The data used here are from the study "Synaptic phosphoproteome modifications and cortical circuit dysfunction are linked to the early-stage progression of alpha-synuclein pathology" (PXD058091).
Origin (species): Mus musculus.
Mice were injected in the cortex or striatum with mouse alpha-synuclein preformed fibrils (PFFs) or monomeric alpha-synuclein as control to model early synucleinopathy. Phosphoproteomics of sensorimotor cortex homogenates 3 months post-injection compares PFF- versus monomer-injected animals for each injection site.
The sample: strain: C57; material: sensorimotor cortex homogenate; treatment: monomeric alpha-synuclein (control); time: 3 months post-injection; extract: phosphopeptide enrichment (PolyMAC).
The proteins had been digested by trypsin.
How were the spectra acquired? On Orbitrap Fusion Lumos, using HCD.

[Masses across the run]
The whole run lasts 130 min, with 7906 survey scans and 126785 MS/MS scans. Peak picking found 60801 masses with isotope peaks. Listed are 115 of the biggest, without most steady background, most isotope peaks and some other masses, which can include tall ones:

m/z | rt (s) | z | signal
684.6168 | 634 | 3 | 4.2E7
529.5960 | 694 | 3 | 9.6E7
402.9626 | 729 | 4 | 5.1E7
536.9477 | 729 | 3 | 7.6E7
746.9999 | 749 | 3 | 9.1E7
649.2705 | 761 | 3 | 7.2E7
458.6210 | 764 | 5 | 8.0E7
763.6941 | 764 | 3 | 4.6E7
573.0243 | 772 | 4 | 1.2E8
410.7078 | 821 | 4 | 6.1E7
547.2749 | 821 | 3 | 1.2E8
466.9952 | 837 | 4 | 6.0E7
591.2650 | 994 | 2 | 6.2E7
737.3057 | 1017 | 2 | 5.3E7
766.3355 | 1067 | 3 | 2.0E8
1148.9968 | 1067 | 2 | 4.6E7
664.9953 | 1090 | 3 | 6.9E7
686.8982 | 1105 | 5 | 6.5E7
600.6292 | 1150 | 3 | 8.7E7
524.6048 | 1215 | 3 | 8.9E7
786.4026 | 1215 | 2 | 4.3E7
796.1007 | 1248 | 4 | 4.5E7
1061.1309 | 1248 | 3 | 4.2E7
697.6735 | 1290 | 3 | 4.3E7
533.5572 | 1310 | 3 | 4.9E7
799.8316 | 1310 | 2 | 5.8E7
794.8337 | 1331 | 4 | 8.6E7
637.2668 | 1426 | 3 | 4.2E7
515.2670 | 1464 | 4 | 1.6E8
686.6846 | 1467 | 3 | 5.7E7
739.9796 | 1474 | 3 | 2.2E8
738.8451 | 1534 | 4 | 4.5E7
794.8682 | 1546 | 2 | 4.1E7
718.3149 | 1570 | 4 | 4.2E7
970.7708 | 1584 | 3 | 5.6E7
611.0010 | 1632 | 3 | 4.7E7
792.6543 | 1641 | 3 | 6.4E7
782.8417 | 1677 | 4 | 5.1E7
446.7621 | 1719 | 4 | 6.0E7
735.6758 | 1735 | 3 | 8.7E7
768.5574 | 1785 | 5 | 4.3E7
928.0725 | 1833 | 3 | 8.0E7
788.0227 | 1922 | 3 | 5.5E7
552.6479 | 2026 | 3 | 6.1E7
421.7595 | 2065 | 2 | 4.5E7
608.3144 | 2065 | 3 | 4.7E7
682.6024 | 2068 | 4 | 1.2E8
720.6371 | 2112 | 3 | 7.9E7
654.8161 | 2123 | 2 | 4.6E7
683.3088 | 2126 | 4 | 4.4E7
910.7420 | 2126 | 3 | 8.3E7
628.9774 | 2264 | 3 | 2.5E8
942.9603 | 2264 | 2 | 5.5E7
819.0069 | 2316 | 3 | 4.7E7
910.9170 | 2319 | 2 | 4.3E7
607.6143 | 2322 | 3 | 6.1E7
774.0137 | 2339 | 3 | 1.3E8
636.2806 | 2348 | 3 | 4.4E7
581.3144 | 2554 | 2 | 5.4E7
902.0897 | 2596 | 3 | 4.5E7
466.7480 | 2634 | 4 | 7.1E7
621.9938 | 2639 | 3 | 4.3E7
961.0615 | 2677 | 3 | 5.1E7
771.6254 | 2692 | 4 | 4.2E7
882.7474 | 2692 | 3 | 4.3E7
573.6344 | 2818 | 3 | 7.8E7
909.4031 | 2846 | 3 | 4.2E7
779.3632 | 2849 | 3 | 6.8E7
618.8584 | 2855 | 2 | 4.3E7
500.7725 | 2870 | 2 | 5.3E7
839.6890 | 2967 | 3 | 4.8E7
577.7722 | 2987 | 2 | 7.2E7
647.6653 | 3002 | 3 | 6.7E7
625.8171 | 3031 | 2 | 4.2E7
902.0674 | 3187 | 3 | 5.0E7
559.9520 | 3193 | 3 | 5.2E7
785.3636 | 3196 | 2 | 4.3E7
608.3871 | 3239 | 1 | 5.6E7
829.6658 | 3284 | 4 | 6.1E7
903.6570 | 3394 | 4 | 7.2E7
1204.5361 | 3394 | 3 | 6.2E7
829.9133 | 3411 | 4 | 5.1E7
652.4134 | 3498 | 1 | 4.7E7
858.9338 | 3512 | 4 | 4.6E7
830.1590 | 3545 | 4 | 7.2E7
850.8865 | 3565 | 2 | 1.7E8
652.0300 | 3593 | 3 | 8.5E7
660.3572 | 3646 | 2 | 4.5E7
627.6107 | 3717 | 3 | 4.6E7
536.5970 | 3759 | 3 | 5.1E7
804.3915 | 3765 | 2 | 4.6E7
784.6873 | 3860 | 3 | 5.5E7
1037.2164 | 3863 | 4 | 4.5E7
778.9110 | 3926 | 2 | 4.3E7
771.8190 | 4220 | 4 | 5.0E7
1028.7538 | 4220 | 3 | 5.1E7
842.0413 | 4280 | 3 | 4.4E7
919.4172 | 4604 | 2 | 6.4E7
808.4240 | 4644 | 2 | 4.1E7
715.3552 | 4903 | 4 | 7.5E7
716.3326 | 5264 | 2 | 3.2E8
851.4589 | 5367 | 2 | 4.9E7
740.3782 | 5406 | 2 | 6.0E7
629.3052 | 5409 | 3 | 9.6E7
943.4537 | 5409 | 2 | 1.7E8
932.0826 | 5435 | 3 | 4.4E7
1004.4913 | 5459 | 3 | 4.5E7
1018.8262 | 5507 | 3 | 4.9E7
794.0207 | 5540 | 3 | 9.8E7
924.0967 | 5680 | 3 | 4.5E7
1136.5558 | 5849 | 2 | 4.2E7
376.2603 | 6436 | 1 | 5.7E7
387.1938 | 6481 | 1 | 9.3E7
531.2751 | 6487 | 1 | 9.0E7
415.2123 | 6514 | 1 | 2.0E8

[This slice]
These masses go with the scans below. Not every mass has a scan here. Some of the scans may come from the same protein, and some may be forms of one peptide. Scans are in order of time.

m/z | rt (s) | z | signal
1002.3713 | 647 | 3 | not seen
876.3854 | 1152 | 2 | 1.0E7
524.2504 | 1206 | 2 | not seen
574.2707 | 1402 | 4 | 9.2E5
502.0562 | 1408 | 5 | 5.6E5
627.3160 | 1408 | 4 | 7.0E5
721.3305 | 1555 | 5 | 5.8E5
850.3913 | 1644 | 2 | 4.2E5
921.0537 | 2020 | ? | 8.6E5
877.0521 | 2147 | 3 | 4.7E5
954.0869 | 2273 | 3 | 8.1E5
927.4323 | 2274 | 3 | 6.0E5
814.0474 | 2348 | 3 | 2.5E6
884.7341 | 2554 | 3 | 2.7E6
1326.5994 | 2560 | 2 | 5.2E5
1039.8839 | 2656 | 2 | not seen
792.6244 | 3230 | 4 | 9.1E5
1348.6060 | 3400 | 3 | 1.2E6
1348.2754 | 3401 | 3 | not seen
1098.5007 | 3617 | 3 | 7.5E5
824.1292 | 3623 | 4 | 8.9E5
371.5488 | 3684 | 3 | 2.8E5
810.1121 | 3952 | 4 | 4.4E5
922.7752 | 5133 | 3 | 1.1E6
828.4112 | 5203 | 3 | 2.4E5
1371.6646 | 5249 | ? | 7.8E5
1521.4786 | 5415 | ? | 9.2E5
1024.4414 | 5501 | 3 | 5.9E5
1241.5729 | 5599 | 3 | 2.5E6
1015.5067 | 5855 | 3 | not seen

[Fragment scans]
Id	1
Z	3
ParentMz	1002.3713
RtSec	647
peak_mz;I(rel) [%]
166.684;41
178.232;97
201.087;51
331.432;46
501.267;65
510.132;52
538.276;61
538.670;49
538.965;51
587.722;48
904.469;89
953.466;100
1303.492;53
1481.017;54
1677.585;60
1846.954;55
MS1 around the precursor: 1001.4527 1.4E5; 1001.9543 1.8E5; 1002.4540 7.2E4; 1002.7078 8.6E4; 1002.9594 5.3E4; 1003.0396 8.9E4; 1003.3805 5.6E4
Assigned peaks: 201.087 b2 | 538.276 y4
Sequences that fit:
#1 AEEGGES[Phospho]EGDAS[Phospho]EKDAKEGGSDGDHPER | 30%
#2 AEEGGES[Phospho]EGDASEKDAKEGGS[Phospho]DGDHPER | 15%
#3 AEEGGESEGDAS[Phospho]EKDAKEGGS[Phospho]DGDHPER | 15%
Too few site-determining ions to place the modification firmly.
From: 17S U2 SnRNP complex component HTATSF1 (Htatsf1, Q8BGC0), if the peptide is right

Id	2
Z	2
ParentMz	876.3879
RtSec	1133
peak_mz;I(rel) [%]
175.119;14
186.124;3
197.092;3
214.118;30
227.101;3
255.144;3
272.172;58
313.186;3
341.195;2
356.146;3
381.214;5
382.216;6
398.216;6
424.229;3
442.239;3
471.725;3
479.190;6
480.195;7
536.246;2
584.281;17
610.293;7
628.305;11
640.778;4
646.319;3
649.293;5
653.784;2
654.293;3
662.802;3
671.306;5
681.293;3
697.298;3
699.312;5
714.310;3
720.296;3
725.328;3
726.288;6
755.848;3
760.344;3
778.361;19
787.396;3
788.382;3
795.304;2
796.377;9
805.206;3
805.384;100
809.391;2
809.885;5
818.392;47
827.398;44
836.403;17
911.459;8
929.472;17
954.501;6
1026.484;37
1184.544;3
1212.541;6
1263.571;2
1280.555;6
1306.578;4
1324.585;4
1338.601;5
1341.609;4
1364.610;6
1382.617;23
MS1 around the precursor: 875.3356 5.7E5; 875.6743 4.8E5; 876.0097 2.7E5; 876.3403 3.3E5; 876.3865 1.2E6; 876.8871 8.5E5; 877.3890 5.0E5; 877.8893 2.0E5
Assigned peaks: 175.119 y1 | 186.124 a2 | 197.092 b2-NH3 | 214.118 b2 | 227.101 internal-PE | 255.144 y2-NH3 | 272.172 y2 | 313.186 b3 | 341.195 y3-H2O | 356.146 internal-PEE | 442.239 y4-H3PO4 | 628.305 y6-H3PO4 | 671.306 y12-H3PO4++ | 714.310 internal-PEESRN[Deamidated] | 720.296 y12++ | 726.288 y6 | 827.398 precursor-H3PO4++ | 911.459 b8 | 1026.484 b9 | 1212.541 b11 | 1341.609 y12-H3PO4 | 1382.617 b13-H3PO4
Sequences that fit:
#1 VNVPEESRN[Deamidated]GET[Phospho]SPR | 80%
From: Gamma-adducin (Add3, Q9QYB5), if the peptide is right

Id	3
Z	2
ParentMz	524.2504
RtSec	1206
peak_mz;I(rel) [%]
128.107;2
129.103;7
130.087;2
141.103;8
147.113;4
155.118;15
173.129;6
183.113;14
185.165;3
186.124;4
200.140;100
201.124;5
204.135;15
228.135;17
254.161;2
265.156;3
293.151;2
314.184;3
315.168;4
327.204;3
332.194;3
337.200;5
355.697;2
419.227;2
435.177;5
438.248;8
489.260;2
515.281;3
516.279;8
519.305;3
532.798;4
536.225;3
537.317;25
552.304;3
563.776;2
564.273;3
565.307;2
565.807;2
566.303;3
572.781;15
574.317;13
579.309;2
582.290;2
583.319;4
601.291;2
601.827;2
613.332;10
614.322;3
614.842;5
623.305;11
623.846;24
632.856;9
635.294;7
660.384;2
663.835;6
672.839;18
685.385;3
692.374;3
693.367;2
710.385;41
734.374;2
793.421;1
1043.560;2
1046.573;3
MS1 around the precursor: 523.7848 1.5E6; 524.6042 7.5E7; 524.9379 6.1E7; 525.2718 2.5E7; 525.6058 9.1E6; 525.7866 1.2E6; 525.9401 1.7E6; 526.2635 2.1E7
Assigned peaks: 129.103 y1-H2O | 130.087 y1-NH3 | 147.113 y1 | 186.124 y2-H2O | 204.135 y2 | 314.184 y3-H2O | 315.168 y3-NH3 | 332.194 y3 | 337.200 b3-H3PO4 | 355.697 y7++ | 419.227 y4 | 435.177 b3 | 516.279 y5 | 613.332 y6 | 692.374 y7-H2O | 710.385 y7 | 793.421 y8-H3PO4
Sequences that fit:
#1 RT[Phospho]PPPSQGK | 99%
From: Myelin basic protein (Mbp, P04370)

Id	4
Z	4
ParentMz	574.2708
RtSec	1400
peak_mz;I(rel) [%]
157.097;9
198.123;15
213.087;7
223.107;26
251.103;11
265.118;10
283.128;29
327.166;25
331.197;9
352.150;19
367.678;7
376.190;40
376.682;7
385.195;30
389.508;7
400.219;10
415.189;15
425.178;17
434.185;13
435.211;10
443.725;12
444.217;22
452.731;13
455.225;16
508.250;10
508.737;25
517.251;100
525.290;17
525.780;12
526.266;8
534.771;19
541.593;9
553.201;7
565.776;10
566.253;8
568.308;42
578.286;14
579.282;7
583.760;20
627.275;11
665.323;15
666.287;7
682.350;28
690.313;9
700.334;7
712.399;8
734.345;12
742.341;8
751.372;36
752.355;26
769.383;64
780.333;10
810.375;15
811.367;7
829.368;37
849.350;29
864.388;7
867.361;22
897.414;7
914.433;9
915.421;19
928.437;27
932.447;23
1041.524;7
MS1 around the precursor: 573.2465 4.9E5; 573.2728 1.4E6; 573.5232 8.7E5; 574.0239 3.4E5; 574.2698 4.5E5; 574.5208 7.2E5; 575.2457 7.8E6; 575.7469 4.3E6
Assigned peaks: 157.097 a2 | 331.197 y3 | 389.508 y11+++ | 400.219 y4-H3PO4 | 415.189 b7++ | 534.771 y11-H3PO4++ | 578.286 y12-H3PO4++ | 583.760 y11++ | 627.275 y12++ | 700.334 b6 | 712.399 y7-H3PO4 | 742.341 internal-PERTEE | 810.375 y7 | 811.367 b7-H2O | 829.368 b7 | 897.414 y8 | 928.437 b8 | 1041.524 b9
Sequences that fit:
#1 SPERTEEVLSPDGSPSKS[Phospho]PSK | 75%
#2 SPERTEEVLSPDGSPS[Phospho]KSPSK | 5%
Too few site-determining ions to place the modification firmly.
From: Gamma-adducin (Add3, Q9QYB5)

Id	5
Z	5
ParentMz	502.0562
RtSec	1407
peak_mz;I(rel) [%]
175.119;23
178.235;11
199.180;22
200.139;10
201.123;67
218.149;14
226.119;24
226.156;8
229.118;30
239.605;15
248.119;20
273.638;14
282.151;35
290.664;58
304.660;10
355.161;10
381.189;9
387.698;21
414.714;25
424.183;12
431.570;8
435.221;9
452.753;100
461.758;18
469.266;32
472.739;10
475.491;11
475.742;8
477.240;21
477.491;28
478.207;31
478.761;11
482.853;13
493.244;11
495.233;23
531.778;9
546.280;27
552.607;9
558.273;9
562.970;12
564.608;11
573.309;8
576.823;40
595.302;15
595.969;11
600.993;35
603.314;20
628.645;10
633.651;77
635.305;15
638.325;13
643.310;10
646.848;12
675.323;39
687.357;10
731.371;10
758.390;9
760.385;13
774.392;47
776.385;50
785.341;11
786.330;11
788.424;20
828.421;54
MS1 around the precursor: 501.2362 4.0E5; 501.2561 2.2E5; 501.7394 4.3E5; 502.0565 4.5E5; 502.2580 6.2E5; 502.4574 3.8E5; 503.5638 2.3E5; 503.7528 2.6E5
Assigned peaks: 175.119 y1 | 226.119 b2-H2O | 239.605 b4-NH3++ | 248.119 b4++ | 304.660 b5++ | 355.161 internal-PQE | 381.189 b3 | 414.714 y7++ | 472.739 b8-H2O++ | 478.207 b4-NH3 | 478.761 y8++ | 495.233 b4 | 546.280 y4 | 576.823 y10++ | 603.314 y5 | 633.651 y16+++ | 687.357 b6-H2O | 731.371 y6 | 788.424 y14-H3PO4++ | 828.421 y7
Sequences that fit:
#1 KDHNIPQES[Phospho]PKPVKPQGELER | 99%
From: Myosin-10 (Myh10, Q5SV64)

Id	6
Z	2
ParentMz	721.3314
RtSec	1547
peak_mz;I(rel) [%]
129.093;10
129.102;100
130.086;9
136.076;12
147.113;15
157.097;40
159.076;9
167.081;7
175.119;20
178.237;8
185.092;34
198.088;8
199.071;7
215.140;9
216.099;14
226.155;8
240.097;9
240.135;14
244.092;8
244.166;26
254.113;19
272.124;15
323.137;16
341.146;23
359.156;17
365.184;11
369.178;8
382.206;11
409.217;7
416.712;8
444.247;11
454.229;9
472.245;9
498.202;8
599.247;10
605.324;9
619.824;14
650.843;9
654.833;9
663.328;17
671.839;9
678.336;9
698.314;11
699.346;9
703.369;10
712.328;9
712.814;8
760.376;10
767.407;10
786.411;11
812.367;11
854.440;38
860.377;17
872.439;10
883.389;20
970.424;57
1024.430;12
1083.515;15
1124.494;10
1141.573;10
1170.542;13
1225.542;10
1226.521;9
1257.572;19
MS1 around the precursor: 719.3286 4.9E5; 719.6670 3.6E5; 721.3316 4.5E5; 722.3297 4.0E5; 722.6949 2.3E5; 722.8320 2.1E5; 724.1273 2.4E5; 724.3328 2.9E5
Assigned peaks: 129.102 y1-H2O | 130.086 y1-NH3 | 147.113 y1 | 157.097 a2 | 159.076 internal-SA | 167.081 b2-H2O | 185.092 b2 | 226.155 y2-H2O | 244.166 y2 | 254.113 b3-H2O | 272.124 b3 | 341.146 b4-H2O | 359.156 b4 | 444.247 a5 | 454.229 b5-H2O | 472.245 b5 | 498.202 y4 | 599.247 y5 | 698.314 y6 | 712.328 precursor-H2O++ | 712.814 precursor-NH3++ | 812.367 y7 | 872.439 y9-H3PO4 | 883.389 y8 | 970.424 y9 | 1083.515 y10 | 1170.542 y11 | 1257.572 y12
Sequences that fit:
#1 SPSSLSANVTSS[Phospho]PK | 70%
#2 SPSSLSANVTS[Phospho]SPK | 25%
Too few site-determining ions to place the modification firmly.
From: Ubiquitin carboxyl-terminal hydrolase 32 (Usp32, F8VPZ3)

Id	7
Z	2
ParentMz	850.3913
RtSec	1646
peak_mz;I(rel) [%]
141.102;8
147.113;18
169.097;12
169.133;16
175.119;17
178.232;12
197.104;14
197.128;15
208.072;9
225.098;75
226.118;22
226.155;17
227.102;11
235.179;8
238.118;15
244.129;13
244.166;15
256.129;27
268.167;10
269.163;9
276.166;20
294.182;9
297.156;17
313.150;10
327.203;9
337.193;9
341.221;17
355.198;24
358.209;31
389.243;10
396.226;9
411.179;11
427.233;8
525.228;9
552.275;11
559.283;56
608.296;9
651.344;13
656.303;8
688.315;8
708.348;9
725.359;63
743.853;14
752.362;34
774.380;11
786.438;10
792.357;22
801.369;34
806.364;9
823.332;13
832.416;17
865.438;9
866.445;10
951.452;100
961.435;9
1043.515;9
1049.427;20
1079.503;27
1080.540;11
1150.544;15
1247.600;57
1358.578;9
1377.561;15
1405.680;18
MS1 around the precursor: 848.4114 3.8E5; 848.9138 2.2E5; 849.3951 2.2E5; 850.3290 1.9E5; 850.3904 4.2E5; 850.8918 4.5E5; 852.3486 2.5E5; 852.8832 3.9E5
Assigned peaks: 141.102 internal-PA-CO | 169.097 internal-PA | 169.133 a2 | 175.119 y1 | 197.128 b2 | 226.118 internal-PAG | 227.102 internal-PE | 238.118 internal-PAS-H2O | 256.129 internal-PAS | 268.167 b3 | 276.166 y2 | 297.156 internal-PAGA | 313.150 internal-SPAG | 327.203 a4 | 355.198 b4 | 559.283 y5 | 651.344 b8 | 725.359 y7-H3PO4 | 823.332 y7 | 951.452 y9-H3PO4 | 1043.515 b12-H3PO4 | 1049.427 y9 | 1079.503 y11-H3PO4 | 1150.544 y12-H3PO4 | 1247.600 y13-H3PO4 | 1405.680 y15-H3PO4
Sequences that fit:
#1 VPASPAGAPEPS[Phospho]PGETR | 99%
From: Transmembrane 217, retrotransposed (Tmem271rt, A0A1Y7VLQ2)

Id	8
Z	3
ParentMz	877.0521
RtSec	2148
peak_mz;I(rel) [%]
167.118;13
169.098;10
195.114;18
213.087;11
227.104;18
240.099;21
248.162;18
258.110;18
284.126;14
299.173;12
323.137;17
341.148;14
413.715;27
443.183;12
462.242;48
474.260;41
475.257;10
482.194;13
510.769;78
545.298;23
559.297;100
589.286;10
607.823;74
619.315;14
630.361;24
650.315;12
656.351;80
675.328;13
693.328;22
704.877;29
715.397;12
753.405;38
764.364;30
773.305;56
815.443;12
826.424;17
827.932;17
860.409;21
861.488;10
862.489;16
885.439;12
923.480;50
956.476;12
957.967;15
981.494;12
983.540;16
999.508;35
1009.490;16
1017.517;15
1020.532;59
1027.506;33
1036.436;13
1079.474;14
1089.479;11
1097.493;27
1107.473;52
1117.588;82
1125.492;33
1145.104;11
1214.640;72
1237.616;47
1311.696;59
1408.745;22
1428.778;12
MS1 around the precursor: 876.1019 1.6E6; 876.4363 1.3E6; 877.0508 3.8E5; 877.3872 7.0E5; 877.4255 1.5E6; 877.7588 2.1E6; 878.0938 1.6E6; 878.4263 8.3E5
Assigned peaks: 213.087 b2-H2O | 248.162 y2 | 341.148 b3-H2O | 474.260 y4 | 545.298 y5 | 619.315 y11++ | 957.967 y18-H3PO4++ | 1237.616 y11
Sequences that fit:
#1 ETQQEPGEES[Phospho]PVPSEEHLAPETK at M+1 | 60%
From: Transforming acidic coiled-coil-containing protein 2 (Tacc2, Q9JJG0), if the peptide is right

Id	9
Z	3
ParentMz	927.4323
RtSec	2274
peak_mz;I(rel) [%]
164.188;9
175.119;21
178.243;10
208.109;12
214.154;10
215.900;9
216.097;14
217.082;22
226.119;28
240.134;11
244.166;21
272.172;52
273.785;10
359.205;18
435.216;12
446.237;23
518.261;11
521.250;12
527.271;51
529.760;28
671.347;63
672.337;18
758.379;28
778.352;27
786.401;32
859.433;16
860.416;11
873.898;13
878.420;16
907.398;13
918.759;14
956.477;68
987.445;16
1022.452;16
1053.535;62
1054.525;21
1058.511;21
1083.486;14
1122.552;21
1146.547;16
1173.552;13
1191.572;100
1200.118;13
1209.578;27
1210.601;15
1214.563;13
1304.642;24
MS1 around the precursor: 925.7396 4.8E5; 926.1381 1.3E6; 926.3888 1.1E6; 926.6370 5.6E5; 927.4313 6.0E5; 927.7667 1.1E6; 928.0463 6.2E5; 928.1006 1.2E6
Assigned peaks: 175.119 y1 | 216.097 internal-SQ | 217.082 internal-DT | 226.119 internal-PQ | 240.134 b2-NH3 | 272.172 y2 | 359.205 y3 | 446.237 y4 | 518.261 y10-H2O++ | 521.250 b10-NH3++ | 527.271 y10++ | 529.760 b10++ | 671.347 y6 | 758.379 y7 | 786.401 b7 | 859.433 y8 | 956.477 y9 | 1053.535 y10 | 1058.511 b10 | 1122.552 y11-H3PO4 | 1209.578 y12-H3PO4 | 1214.563 b12-H2O
Sequences that fit:
#1 KQAEDTISNASSQLSS[Phospho]PPTSPQSSPR | 85%
#2 KQAEDTISNASSQLS[Phospho]SPPTSPQSSPR | 10%
Too few site-determining ions to place the modification firmly.
From: Rap guanine nucleotide exchange factor 2 (Rapgef2, Q8CHG7)

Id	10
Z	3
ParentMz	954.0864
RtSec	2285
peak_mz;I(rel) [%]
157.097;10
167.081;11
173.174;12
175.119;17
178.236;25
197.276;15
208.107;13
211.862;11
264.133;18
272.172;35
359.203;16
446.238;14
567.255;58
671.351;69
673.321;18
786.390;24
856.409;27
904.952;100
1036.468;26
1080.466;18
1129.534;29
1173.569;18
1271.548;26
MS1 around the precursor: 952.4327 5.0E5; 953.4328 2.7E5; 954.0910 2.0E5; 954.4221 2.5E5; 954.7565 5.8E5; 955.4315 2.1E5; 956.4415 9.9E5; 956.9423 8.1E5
Assigned peaks: 175.119 y1 | 272.172 y2 | 359.203 y3 | 446.238 y4 | 567.255 y10++ | 671.351 y6 | 673.321 b6 | 786.390 b7 | 856.409 b8-NH3
Sequences that fit:
#1 KQAEDTISNASSQLSS[Phospho]PPTS[Phospho]PQSSPR | 30%
#2 KQAEDTISNASSQLS[Phospho]SPPTS[Phospho]PQSSPR | 20%
#3 KQAEDTISNASS[Phospho]QLSSPPTS[Phospho]PQSSPR | 10%
#4 KQAEDTISNAS[Phospho]SQLSSPPTS[Phospho]PQSSPR | 10%
Too few site-determining ions to place the modification firmly.
From: Rap guanine nucleotide exchange factor 2 (Rapgef2, Q8CHG7), if the peptide is right

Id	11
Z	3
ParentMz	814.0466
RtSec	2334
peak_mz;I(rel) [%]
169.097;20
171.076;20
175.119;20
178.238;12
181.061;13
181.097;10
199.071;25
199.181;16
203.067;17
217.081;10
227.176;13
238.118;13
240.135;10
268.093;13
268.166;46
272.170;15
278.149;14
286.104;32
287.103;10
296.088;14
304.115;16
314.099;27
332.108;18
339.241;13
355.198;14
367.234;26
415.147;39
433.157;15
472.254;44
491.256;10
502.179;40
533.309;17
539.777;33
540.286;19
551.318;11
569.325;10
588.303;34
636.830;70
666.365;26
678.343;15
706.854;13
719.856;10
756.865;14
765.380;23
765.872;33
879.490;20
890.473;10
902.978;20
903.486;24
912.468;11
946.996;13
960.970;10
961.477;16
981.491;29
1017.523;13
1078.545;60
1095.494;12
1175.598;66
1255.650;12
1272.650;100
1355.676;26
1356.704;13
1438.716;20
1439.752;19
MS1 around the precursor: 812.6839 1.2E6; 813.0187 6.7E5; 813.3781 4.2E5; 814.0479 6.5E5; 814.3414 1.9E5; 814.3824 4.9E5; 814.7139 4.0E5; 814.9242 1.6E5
Assigned peaks: 169.097 internal-PA | 175.119 y1 | 199.071 b2-H2O | 203.067 internal-SD | 217.081 b2 | 268.166 internal-PAV | 304.115 a3 | 314.099 b3-H2O | 332.108 b3 | 355.198 internal-SPAV | 367.234 internal-PAVV | 415.147 b4-H2O | 433.157 b4 | 502.179 b5-H2O | 539.777 y9++ | 588.303 y10++ | 636.830 y11++ | 666.365 y5 | 678.343 y12-H3PO4++ | 960.970 y17++ | 961.477 y17++ isotope | 981.491 y8 | 1078.545 y9 | 1175.598 y10 | 1272.650 y11 | 1355.676 y12-H3PO4
Sequences that fit:
#1 [Acetyl]-SSDTSPAVVTT[Phospho]PPPPSMPHKER | 95%
From: Gamma-adducin (Add3, Q9QYB5)

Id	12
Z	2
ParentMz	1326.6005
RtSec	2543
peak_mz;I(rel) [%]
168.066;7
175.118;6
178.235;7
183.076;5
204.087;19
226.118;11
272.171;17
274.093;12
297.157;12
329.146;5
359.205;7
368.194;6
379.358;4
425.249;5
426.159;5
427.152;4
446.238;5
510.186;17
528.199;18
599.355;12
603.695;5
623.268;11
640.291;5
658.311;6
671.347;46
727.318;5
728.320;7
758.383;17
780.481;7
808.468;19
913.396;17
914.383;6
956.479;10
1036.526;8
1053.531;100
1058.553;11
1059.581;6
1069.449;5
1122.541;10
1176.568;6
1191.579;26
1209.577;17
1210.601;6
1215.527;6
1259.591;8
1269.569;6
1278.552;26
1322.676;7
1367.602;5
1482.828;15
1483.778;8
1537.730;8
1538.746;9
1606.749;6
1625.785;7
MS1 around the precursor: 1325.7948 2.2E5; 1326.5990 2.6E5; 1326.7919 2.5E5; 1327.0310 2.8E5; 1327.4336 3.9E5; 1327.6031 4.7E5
Against scan 9, this peptide measures about 128.09 Da lighter. Shared peaks include scan 9's y1, y2, y3, y4, y6, y7, y9 and y10. Moved by the same mass: that scan's b7 to 658.311 (b6 here).
Assigned peaks: 175.118 y1 | 183.076 b2-NH3 | 226.118 internal-PQ | 272.171 y2 | 329.146 b3 | 359.205 y3 | 426.159 b4-H2O | 427.152 b4-NH3 | 446.238 y4 | 528.199 b5-NH3 | 640.291 b6-H2O | 658.311 b6 | 671.347 y6 | 727.318 b7-H2O | 728.320 b7-NH3 | 758.383 y7 | 913.396 b9-NH3 | 956.479 y9 | 1053.531 y10 | 1122.541 y11-H3PO4 | 1209.577 y12-H3PO4 | 1215.527 b12-NH3 | 1322.676 y13-H3PO4
Sequences that fit:
#1 QAEDTISNASSQLSS[Phospho]PPTSPQSSPR | 95%
From: Rap guanine nucleotide exchange factor 2 (Rapgef2, Q8CHG7)

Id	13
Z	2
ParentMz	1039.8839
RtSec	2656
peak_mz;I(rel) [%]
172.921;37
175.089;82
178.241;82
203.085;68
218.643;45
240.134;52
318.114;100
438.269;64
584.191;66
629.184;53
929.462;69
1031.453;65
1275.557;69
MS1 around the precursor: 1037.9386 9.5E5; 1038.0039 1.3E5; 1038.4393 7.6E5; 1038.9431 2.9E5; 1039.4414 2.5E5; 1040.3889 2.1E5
Assigned peaks: 175.089 a2 | 203.085 b2 | 318.114 b3 | 438.269 y3 | 1031.453 y8 | 1275.557 y10
Sequences that fit:
#1 MADTSS[Phospho]MDEDFESDYKK | 30%
#2 MADTS[Phospho]SMDEDFESDYKK | 30%
#3 MADTSSMDEDFES[Phospho]DYKK | 20%
#4 MADT[Phospho]SSMDEDFESDYKK | 10%
Too few site-determining ions to place the modification firmly.
From: Ubiquitin carboxyl-terminal hydrolase 32 (Usp32, F8VPZ3)

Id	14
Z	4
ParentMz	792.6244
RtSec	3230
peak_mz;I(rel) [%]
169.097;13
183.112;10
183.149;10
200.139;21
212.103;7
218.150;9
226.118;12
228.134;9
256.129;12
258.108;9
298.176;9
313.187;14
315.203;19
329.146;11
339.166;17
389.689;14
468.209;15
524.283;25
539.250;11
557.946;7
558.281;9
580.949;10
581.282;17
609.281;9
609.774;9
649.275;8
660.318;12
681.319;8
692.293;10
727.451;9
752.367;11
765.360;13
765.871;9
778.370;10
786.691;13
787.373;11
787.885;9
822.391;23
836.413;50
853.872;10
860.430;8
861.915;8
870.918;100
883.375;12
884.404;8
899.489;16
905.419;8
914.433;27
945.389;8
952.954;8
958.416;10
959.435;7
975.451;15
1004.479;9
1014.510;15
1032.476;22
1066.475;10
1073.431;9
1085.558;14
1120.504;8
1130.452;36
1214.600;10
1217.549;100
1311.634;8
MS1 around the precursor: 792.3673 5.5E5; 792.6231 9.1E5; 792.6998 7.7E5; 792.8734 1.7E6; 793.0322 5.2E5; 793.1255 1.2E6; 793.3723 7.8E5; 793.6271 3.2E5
Assigned peaks: 200.139 y2-H2O | 218.150 y2 | 256.129 internal-SPA | 298.176 y3-NH3 | 313.187 internal-PSK | 315.203 y3 | 539.250 b6-H3PO4 | 557.946 y17+++ | 558.281 y17+++ isotope | 692.293 b13++ | 727.451 y7 | 752.367 y15++ | 787.885 y16++ | 836.413 y17++ | 899.489 y9 | 1085.558 y11 | 1214.600 y12
Sequences that fit:
#1 T[Phospho]PSSPSKSPASFEIPASTTEADGDGLNKPAK | 30%
#2 TPSS[Phospho]PSKSPASFEIPASTTEADGDGLNKPAK | 30%
#3 TPSSPSKS[Phospho]PASFEIPASTTEADGDGLNKPAK | 10%
#4 TPS[Phospho]SPSKSPASFEIPASTTEADGDGLNKPAK | 5%
Too few site-determining ions to place the modification firmly.
From: Transforming acidic coiled-coil-containing protein 2 (Tacc2, Q9JJG0), if the peptide is right

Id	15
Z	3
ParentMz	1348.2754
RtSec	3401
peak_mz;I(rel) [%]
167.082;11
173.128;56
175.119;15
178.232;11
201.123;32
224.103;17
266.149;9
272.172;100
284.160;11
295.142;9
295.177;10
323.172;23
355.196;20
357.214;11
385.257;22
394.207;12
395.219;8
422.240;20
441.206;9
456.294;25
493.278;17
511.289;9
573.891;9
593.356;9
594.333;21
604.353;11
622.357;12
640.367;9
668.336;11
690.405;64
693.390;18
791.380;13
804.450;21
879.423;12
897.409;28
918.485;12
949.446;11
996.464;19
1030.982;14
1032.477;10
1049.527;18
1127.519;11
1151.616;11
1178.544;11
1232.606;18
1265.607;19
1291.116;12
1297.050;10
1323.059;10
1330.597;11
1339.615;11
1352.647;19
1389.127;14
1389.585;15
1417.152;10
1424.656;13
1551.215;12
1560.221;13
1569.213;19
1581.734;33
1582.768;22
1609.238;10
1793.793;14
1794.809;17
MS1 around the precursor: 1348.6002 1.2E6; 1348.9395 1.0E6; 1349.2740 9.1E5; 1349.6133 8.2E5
Assigned peaks: 173.128 a2 | 175.119 y1 | 201.123 b2 | 266.149 internal-PSV-H2O | 272.172 y2 | 284.160 internal-PSV | 355.196 internal-PSVA | 357.214 b4 | 385.257 y3 | 394.207 y7-NH3++ | 456.294 y4 | 593.356 y5 | 622.357 b7-H2O | 640.367 b7 | 690.405 y6 | 693.390 b8-H2O | 791.380 y15++ | 804.450 y7 | 897.409 y17++ | 918.485 y8 | 996.464 y19++ | 1030.982 y20-H3PO4++ | 1049.527 y9 | 1151.616 b13 | 1265.607 y11 | 1352.647 y12 | 1389.585 y26-NH3++ | 1569.213 y31-H3PO4++ | 1581.734 y15 | 1793.793 y17 | 1794.809 y36-H3PO4++
Sequences that fit:
#1 TVVGPSVAPGNTAPS[Phospho]PSSPTS[Phospho]PTPDGTASSEMNNPHAIPR | 35%
#2 TVVGPSVAPGNTAPSPSS[Phospho]PTS[Phospho]PTPDGTASSEMNNPHAIPR | 30%
#3 TVVGPSVAPGNTAPSPS[Phospho]SPTS[Phospho]PTPDGTASSEMNNPHAIPR | 10%
#4 TVVGPSVAPGNTAPS[Phospho]PSS[Phospho]PTSPTPDGTASSEMNNPHAIPR | 10%
Too few site-determining ions to place the modification firmly.
From: Protein numb homolog (Numb, Q9QZS3)

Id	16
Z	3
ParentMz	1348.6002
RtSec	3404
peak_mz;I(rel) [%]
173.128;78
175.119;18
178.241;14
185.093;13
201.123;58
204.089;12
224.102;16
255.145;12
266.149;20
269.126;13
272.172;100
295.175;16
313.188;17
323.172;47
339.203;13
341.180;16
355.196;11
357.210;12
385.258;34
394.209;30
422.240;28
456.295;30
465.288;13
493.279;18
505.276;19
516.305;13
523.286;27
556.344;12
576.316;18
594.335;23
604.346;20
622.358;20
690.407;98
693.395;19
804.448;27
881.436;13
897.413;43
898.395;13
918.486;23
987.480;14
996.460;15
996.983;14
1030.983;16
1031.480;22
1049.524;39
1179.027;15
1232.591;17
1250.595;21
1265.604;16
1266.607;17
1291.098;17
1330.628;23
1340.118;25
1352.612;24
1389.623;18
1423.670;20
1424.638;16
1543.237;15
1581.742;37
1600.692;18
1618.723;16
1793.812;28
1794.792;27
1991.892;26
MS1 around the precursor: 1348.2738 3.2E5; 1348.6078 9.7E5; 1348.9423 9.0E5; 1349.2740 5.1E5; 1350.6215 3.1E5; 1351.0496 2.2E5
Assigned peaks: 173.128 a2 | 175.119 y1 | 185.093 internal-PS | 201.123 b2 | 255.145 y2-NH3 | 269.126 internal-PGN | 272.172 y2 | 339.203 b4-H2O | 341.180 internal-VGPS | 355.196 internal-PSVA | 357.210 b4 | 385.258 y3 | 394.209 y7-NH3++ | 456.295 y4 | 523.286 b6-H2O | 576.316 y5-NH3 | 622.358 b7-H2O | 690.407 y6 | 693.395 b8-H2O | 804.448 y7 | 897.413 y17++ | 918.486 y8 | 996.460 y19++ | 1030.983 y20-H3PO4++ | 1031.480 y20-H3PO4++ isotope | 1049.524 y9 | 1179.027 y22++ | 1265.604 y11 | 1266.607 y11 isotope | 1352.612 y12 | 1423.670 y13 | 1581.742 y15 | 1793.812 y17 | 1794.792 y36-H3PO4++ | 1991.892 y19
Sequences that fit:
#1 TVVGPSVAPGNTAPS[Phospho]PSSPTS[Phospho]PTPDGTASSEMNNPHAIPR at M+1 | 30%
#2 TVVGPS[Phospho]VAPGNTAPSPSSPTS[Phospho]PTPDGTASSEMNNPHAIPR at M+1 | 15%
#3 TVVGPSVAPGNT[Phospho]APSPSSPTS[Phospho]PTPDGTASSEMNNPHAIPR at M+1 | 15%
#4 TVVGPSVAPGNTAPSPSS[Phospho]PTS[Phospho]PTPDGTASSEMNNPHAIPR at M+1 | 10%
Too few site-determining ions to place the modification firmly.
From: Protein numb homolog (Numb, Q9QZS3), if the peptide is right

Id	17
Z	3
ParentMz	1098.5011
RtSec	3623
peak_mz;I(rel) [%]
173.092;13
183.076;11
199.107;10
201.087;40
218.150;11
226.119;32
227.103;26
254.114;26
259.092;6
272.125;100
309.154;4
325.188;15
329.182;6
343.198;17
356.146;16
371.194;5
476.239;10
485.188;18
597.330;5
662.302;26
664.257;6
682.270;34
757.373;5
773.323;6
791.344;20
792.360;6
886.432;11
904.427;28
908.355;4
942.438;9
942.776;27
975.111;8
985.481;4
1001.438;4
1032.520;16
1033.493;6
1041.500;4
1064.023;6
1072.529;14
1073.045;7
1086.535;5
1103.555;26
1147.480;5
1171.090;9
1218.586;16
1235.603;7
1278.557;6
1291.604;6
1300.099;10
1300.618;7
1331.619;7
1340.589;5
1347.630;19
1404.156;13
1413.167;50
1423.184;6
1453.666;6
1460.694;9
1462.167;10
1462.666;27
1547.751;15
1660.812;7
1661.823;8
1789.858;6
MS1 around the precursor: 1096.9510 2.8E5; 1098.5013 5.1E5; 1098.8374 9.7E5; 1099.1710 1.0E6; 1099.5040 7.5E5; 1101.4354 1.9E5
Assigned peaks: 173.092 a2 | 183.076 b2-H2O | 199.107 internal-PE-CO | 201.087 b2 | 218.150 y2 | 227.103 internal-PE | 254.114 b3-H2O | 259.092 internal-EE | 272.125 b3 | 329.182 y3-H2O | 343.198 a4 | 356.146 internal-PEE | 371.194 b4 | 476.239 y4 | 485.188 internal-PEEE | 662.302 y6 | 773.323 y7-H2O | 791.344 y7 | 904.427 y8 | 1032.520 y9 | 1064.023 y19-NH3++ | 1072.529 y19++ | 1086.535 y10-NH3 | 1103.555 y10 | 1171.090 y22-H3PO4++ | 1218.586 y11 | 1235.603 y23-H3PO4++ | 1278.557 b13-H3PO4 | 1300.099 y24-H3PO4++ | 1340.589 y24-NH3++ | 1347.630 y12 | 1413.167 y26-H3PO4++ | 1460.694 y13 | 1462.167 y26++ | 1462.666 y26++ isotope | 1547.751 y14 | 1660.812 y15 | 1661.823 y15 isotope | 1789.858 y16
Sequences that fit:
#1 EAAVPEEEGGT[Phospho]PEKEISIEDAKLEGEEEAK | 99%
From: Ryanodine receptor 2 (Ryr2, E9Q401)

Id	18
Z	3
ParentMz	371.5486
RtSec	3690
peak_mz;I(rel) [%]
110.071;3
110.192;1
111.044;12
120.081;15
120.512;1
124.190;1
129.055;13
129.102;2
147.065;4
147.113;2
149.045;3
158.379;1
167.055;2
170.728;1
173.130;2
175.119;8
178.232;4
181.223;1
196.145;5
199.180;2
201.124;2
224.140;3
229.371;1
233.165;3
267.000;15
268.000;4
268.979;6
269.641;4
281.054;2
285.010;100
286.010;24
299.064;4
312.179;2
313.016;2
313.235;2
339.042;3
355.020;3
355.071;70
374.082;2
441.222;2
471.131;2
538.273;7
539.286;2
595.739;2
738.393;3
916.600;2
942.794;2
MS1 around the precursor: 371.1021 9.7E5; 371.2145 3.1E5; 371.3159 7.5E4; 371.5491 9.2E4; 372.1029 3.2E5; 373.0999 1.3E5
Assigned peaks: none
Sequences that fit: not identified

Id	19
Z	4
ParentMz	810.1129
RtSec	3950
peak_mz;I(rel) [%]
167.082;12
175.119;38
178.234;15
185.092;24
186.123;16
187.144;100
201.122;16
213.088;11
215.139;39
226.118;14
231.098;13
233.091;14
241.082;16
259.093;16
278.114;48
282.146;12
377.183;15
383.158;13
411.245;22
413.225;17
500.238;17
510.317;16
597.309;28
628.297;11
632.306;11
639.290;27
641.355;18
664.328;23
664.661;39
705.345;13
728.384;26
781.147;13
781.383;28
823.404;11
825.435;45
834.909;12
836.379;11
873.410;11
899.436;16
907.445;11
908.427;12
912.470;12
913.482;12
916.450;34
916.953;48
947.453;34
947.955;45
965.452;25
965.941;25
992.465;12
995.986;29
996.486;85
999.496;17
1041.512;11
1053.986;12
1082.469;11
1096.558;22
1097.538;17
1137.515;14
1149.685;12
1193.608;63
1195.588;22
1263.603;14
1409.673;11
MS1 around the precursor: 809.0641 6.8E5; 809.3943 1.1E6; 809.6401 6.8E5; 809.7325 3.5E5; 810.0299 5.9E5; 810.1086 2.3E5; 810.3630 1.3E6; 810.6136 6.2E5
Assigned peaks: 175.119 y1 | 187.144 a2 | 215.139 b2 | 282.146 internal-PPS | 377.183 internal-YNV | 411.245 y3 | 413.225 y7++ | 510.317 y4 | 597.309 y11++ | 641.355 y5 | 705.345 y13-H3PO4++ | 728.384 y6 | 825.435 y7 | 912.470 y8 | 916.450 y17-H3PO4++ | 916.953 y17-H3PO4++ isotope | 965.452 y17++ | 999.496 y9 | 1096.558 y10 | 1193.608 y11
Sequences that fit:
#1 TLYNVEEEDNTPSTHFS[Phospho]PPSSPSMVVHR | 80%
#2 TLYNVEEEDNTPS[Phospho]THFSPPSSPSMVVHR | 10%
#3 TLYNVEEEDNTPST[Phospho]HFSPPSSPSMVVHR | 5%
Too few site-determining ions to place the modification firmly.
From: Metabotropic glutamate receptor 1 (Grm1, P97772)

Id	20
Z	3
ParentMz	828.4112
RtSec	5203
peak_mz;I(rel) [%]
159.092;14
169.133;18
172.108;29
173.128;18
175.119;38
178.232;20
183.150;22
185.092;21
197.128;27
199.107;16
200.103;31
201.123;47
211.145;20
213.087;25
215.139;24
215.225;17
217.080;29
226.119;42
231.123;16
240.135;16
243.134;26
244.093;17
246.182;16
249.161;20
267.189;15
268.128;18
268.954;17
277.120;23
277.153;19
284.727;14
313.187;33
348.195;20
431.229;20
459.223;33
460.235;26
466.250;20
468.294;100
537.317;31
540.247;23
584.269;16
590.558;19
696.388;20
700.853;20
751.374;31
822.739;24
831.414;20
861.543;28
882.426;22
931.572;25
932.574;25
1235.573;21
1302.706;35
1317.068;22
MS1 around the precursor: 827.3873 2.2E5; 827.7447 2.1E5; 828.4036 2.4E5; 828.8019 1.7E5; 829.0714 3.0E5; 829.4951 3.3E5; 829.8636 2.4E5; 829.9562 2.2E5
Assigned peaks: 172.108 a2 | 175.119 y1 | 200.103 b2 | 313.187 b3 | 348.195 internal-ALY | 459.223 b4-NH3 | 468.294 y4 | 537.317 y5-H3PO4 | 700.853 y12++ | 751.374 y13++ | 822.739 precursor-NH3+++ | 882.426 y15++ | 1302.706 y12-H3PO4
Sequences that fit:
#1 QALYLMFDTPQESPVKS[Phospho]PPVR | 85%
From: Transforming acidic coiled-coil-containing protein 2 (Tacc2, Q9JJG0)

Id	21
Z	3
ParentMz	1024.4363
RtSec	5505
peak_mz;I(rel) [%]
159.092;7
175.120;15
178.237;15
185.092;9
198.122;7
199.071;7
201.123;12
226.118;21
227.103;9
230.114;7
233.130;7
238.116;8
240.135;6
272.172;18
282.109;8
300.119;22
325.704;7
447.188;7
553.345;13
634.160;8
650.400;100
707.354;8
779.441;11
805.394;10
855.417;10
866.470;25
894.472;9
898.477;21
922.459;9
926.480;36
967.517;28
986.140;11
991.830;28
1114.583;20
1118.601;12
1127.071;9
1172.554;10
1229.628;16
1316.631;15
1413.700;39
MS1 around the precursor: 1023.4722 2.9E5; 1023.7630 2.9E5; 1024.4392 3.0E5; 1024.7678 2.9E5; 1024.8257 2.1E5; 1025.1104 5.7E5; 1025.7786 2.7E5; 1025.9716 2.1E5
Assigned peaks: 175.120 y1 | 185.092 internal-PS | 227.103 internal-EP | 272.172 y2 | 282.109 internal-PSD-H2O | 300.119 internal-PSD | 325.704 y6++ | 447.188 internal-FPSD | 553.345 y5 | 650.400 y6 | 707.354 y13++ | 779.441 y7 | 866.470 y8 | 967.517 y9 | 1114.583 y10 | 1229.628 y11 | 1316.631 y12 | 1413.700 y13
Sequences that fit:
#1 KTS[Phospho]FDQDS[Phospho]DVDIFPSDFTSEPPALPR | 40%
#2 KT[Phospho]SFDQDS[Phospho]DVDIFPSDFTSEPPALPR | 25%
#3 KT[Phospho]S[Phospho]FDQDSDVDIFPSDFTSEPPALPR | 25%
Too few site-determining ions to place the modification firmly.
From: DNA topoisomerase 2-beta (Top2b, Q64511)

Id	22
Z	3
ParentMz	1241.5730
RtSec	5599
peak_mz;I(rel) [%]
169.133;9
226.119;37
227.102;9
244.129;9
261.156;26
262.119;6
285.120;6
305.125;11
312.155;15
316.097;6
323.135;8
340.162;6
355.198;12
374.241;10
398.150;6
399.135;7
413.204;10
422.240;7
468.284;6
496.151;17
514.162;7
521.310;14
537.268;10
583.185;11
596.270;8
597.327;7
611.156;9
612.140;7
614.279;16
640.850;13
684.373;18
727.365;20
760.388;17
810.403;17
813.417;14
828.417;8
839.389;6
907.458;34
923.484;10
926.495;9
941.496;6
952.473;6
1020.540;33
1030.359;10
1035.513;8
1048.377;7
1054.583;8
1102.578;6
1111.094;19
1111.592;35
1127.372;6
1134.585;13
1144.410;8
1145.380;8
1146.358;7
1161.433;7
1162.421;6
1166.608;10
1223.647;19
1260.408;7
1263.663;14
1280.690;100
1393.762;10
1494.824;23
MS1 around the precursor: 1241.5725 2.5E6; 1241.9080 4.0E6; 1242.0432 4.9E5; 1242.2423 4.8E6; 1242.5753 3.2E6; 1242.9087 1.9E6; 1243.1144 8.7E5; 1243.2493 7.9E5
Assigned peaks: 226.119 internal-PQ | 227.102 internal-PE | 244.129 y2-NH3 | 261.156 y2 | 262.119 internal-NF | 285.120 b3-H3PO4 | 312.155 internal-PVD | 340.162 internal-NPQ | 355.198 internal-PEK | 374.241 y3 | 413.204 internal-PVDT | 422.240 internal-PQPV | 468.284 internal-IPEK | 521.310 y4 | 537.268 internal-PQPVD | 597.327 internal-PEKLE | 611.156 b5-H2O | 612.140 b5-NH3 | 614.279 internal-PVDTSN | 640.850 y10++ | 684.373 y5 | 760.388 internal-PEKLEY | 813.417 y6 | 926.495 y7 | 1102.578 y19-NH3++ | 1111.094 y19++ | 1111.592 y19++ isotope | 1146.358 b10-NH3 | 1166.608 y9-NH3 | 1223.647 y21++ | 1263.663 y10-NH3 | 1280.690 y10 | 1393.762 y11 | 1494.824 y12
Sequences that fit:
#1 QS[Phospho]SMDSEGNFNPQPVDTSNITIPEKLEYFINK | 45%
#2 QSS[Phospho]MDSEGNFNPQPVDTSNITIPEKLEYFINK | 40%
Too few site-determining ions to place the modification firmly.
From: Ryanodine receptor 2 (Ryr2, E9Q401)

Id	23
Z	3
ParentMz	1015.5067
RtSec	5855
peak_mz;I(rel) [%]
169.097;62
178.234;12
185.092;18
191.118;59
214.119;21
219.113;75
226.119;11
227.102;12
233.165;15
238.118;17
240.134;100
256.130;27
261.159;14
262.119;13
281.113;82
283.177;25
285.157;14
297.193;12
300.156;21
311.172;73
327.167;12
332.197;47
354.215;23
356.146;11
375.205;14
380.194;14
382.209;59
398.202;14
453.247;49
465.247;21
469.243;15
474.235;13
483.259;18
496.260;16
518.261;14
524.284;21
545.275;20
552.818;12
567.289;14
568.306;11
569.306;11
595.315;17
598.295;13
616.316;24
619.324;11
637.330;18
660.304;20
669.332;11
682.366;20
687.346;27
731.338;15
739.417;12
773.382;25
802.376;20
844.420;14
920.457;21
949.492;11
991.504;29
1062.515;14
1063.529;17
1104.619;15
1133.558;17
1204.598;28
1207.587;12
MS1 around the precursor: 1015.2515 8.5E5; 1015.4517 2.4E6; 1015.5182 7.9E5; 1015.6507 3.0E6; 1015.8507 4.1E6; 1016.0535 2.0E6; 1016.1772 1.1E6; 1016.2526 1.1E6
Assigned peaks: 375.205 b6++ | 552.818 b9++ | 682.366 b11++ | 1063.529 b17++ | 1104.619 b9
Sequences that fit:
#1 IC[Carbamidomethyl]KPLHELIMQLLEET[Phospho]PEEKQTTIA | 50%
#2 IC[Carbamidomethyl]KPLHELIMQLLEETPEEKQT[Phospho]TIA | 5%
Too few site-determining ions to place the modification firmly.
From: Platelet-activating factor acetylhydrolase IB subunit alpha2 (Pafah1b2, Q61206), if the peptide is right

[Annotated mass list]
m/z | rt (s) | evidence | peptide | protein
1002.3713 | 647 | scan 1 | AEEGGES[Phospho]EGDAS[Phospho]EKDAKEGGSDGDHPER (only a guess) | Htatsf1, if the peptide is right
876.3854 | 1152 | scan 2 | VNVPEESRN[Deamidated]GET[Phospho]SPR (uncertain) | Add3, if the peptide is right
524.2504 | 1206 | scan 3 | RT[Phospho]PPPSQGK | Mbp
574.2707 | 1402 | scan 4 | SPERTEEVLSPDGSPSKS[Phospho]PSK (site uncertain) | Add3
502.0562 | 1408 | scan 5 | KDHNIPQES[Phospho]PKPVKPQGELER | Myh10
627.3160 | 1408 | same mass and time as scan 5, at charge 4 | KDHNIPQES[Phospho]PKPVKPQGELER | Myh10
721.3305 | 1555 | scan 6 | SPSSLSANVTSS[Phospho]PK (site uncertain) | Usp32
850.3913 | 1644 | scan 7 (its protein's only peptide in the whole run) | VPASPAGAPEPS[Phospho]PGETR | Tmem271rt (rests on one peptide)
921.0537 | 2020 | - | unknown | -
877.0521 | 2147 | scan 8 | ETQQEPGEES[Phospho]PVPSEEHLAPETK at M+1 (uncertain) | Tacc2, if the peptide is right
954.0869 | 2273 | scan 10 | KQAEDTISNASSQLSS[Phospho]PPTS[Phospho]PQSSPR (only a guess) | Rapgef2, if the peptide is right
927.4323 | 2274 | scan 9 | KQAEDTISNASSQLSS[Phospho]PPTSPQSSPR (site uncertain) | Rapgef2
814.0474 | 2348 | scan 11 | [Acetyl]-SSDTSPAVVTT[Phospho]PPPPSMPHKER | Add3
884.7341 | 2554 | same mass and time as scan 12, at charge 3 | QAEDTISNASSQLSS[Phospho]PPTSPQSSPR | Rapgef2
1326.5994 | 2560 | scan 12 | QAEDTISNASSQLSS[Phospho]PPTSPQSSPR | Rapgef2
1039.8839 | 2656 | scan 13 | MADTSS[Phospho]MDEDFESDYKK (site uncertain) | Usp32
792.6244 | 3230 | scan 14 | T[Phospho]PSSPSKSPASFEIPASTTEADGDGLNKPAK (only a guess) | Tacc2, if the peptide is right
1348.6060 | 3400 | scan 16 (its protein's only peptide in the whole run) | TVVGPSVAPGNTAPS[Phospho]PSSPTS[Phospho]PTPDGTASSEMNNPHAIPR at M+1 (only a guess) | Numb, if the peptide is right (rests on one peptide)
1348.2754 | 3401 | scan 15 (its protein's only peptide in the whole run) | TVVGPSVAPGNTAPS[Phospho]PSSPTS[Phospho]PTPDGTASSEMNNPHAIPR (site uncertain) | Numb (rests on one peptide)
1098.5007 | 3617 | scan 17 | EAAVPEEEGGT[Phospho]PEKEISIEDAKLEGEEEAK | Ryr2
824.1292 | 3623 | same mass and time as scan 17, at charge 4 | EAAVPEEEGGT[Phospho]PEKEISIEDAKLEGEEEAK | Ryr2
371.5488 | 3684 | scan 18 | unknown | -
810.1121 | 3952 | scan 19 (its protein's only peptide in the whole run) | TLYNVEEEDNTPSTHFS[Phospho]PPSSPSMVVHR (site uncertain) | Grm1 (rests on one peptide)
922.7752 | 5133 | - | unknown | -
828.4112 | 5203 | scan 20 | QALYLMFDTPQESPVKS[Phospho]PPVR | Tacc2
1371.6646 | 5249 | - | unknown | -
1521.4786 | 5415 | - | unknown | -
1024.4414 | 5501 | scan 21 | KTS[Phospho]FDQDS[Phospho]DVDIFPSDFTSEPPALPR (site uncertain) | Top2b
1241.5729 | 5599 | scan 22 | QS[Phospho]SMDSEGNFNPQPVDTSNITIPEKLEYFINK (site uncertain) | Ryr2
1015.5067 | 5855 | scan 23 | IC[Carbamidomethyl]KPLHELIMQLLEET[Phospho]PEEKQTTIA (only a guess) | Pafah1b2, if the peptide is right

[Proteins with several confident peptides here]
- Scans 4 and 11: 2 peptides of Gamma-adducin (Add3, Q9QYB5). These scans cover residues 2-23 and 664-684 of its 706 residues. Scan 2 may belong here too.
- Scans 6 and 13: 2 peptides of Ubiquitin carboxyl-terminal hydrolase 32 (Usp32, F8VPZ3). These scans cover residues 1361-1374 and 1583-1599 of its 1604 residues.
- Scans 9 and 12: 2 peptides of Rap guanine nucleotide exchange factor 2 (Rapgef2, Q8CHG7). These scans cover residues 1100-1125 of its 1496 residues. Scan 10 may belong here too.
- Scans 17 and 22: 2 peptides of Ryanodine receptor 2 (Ryr2, E9Q401). These scans cover residues 1854-1883 and 2691-2722 of its 4966 residues.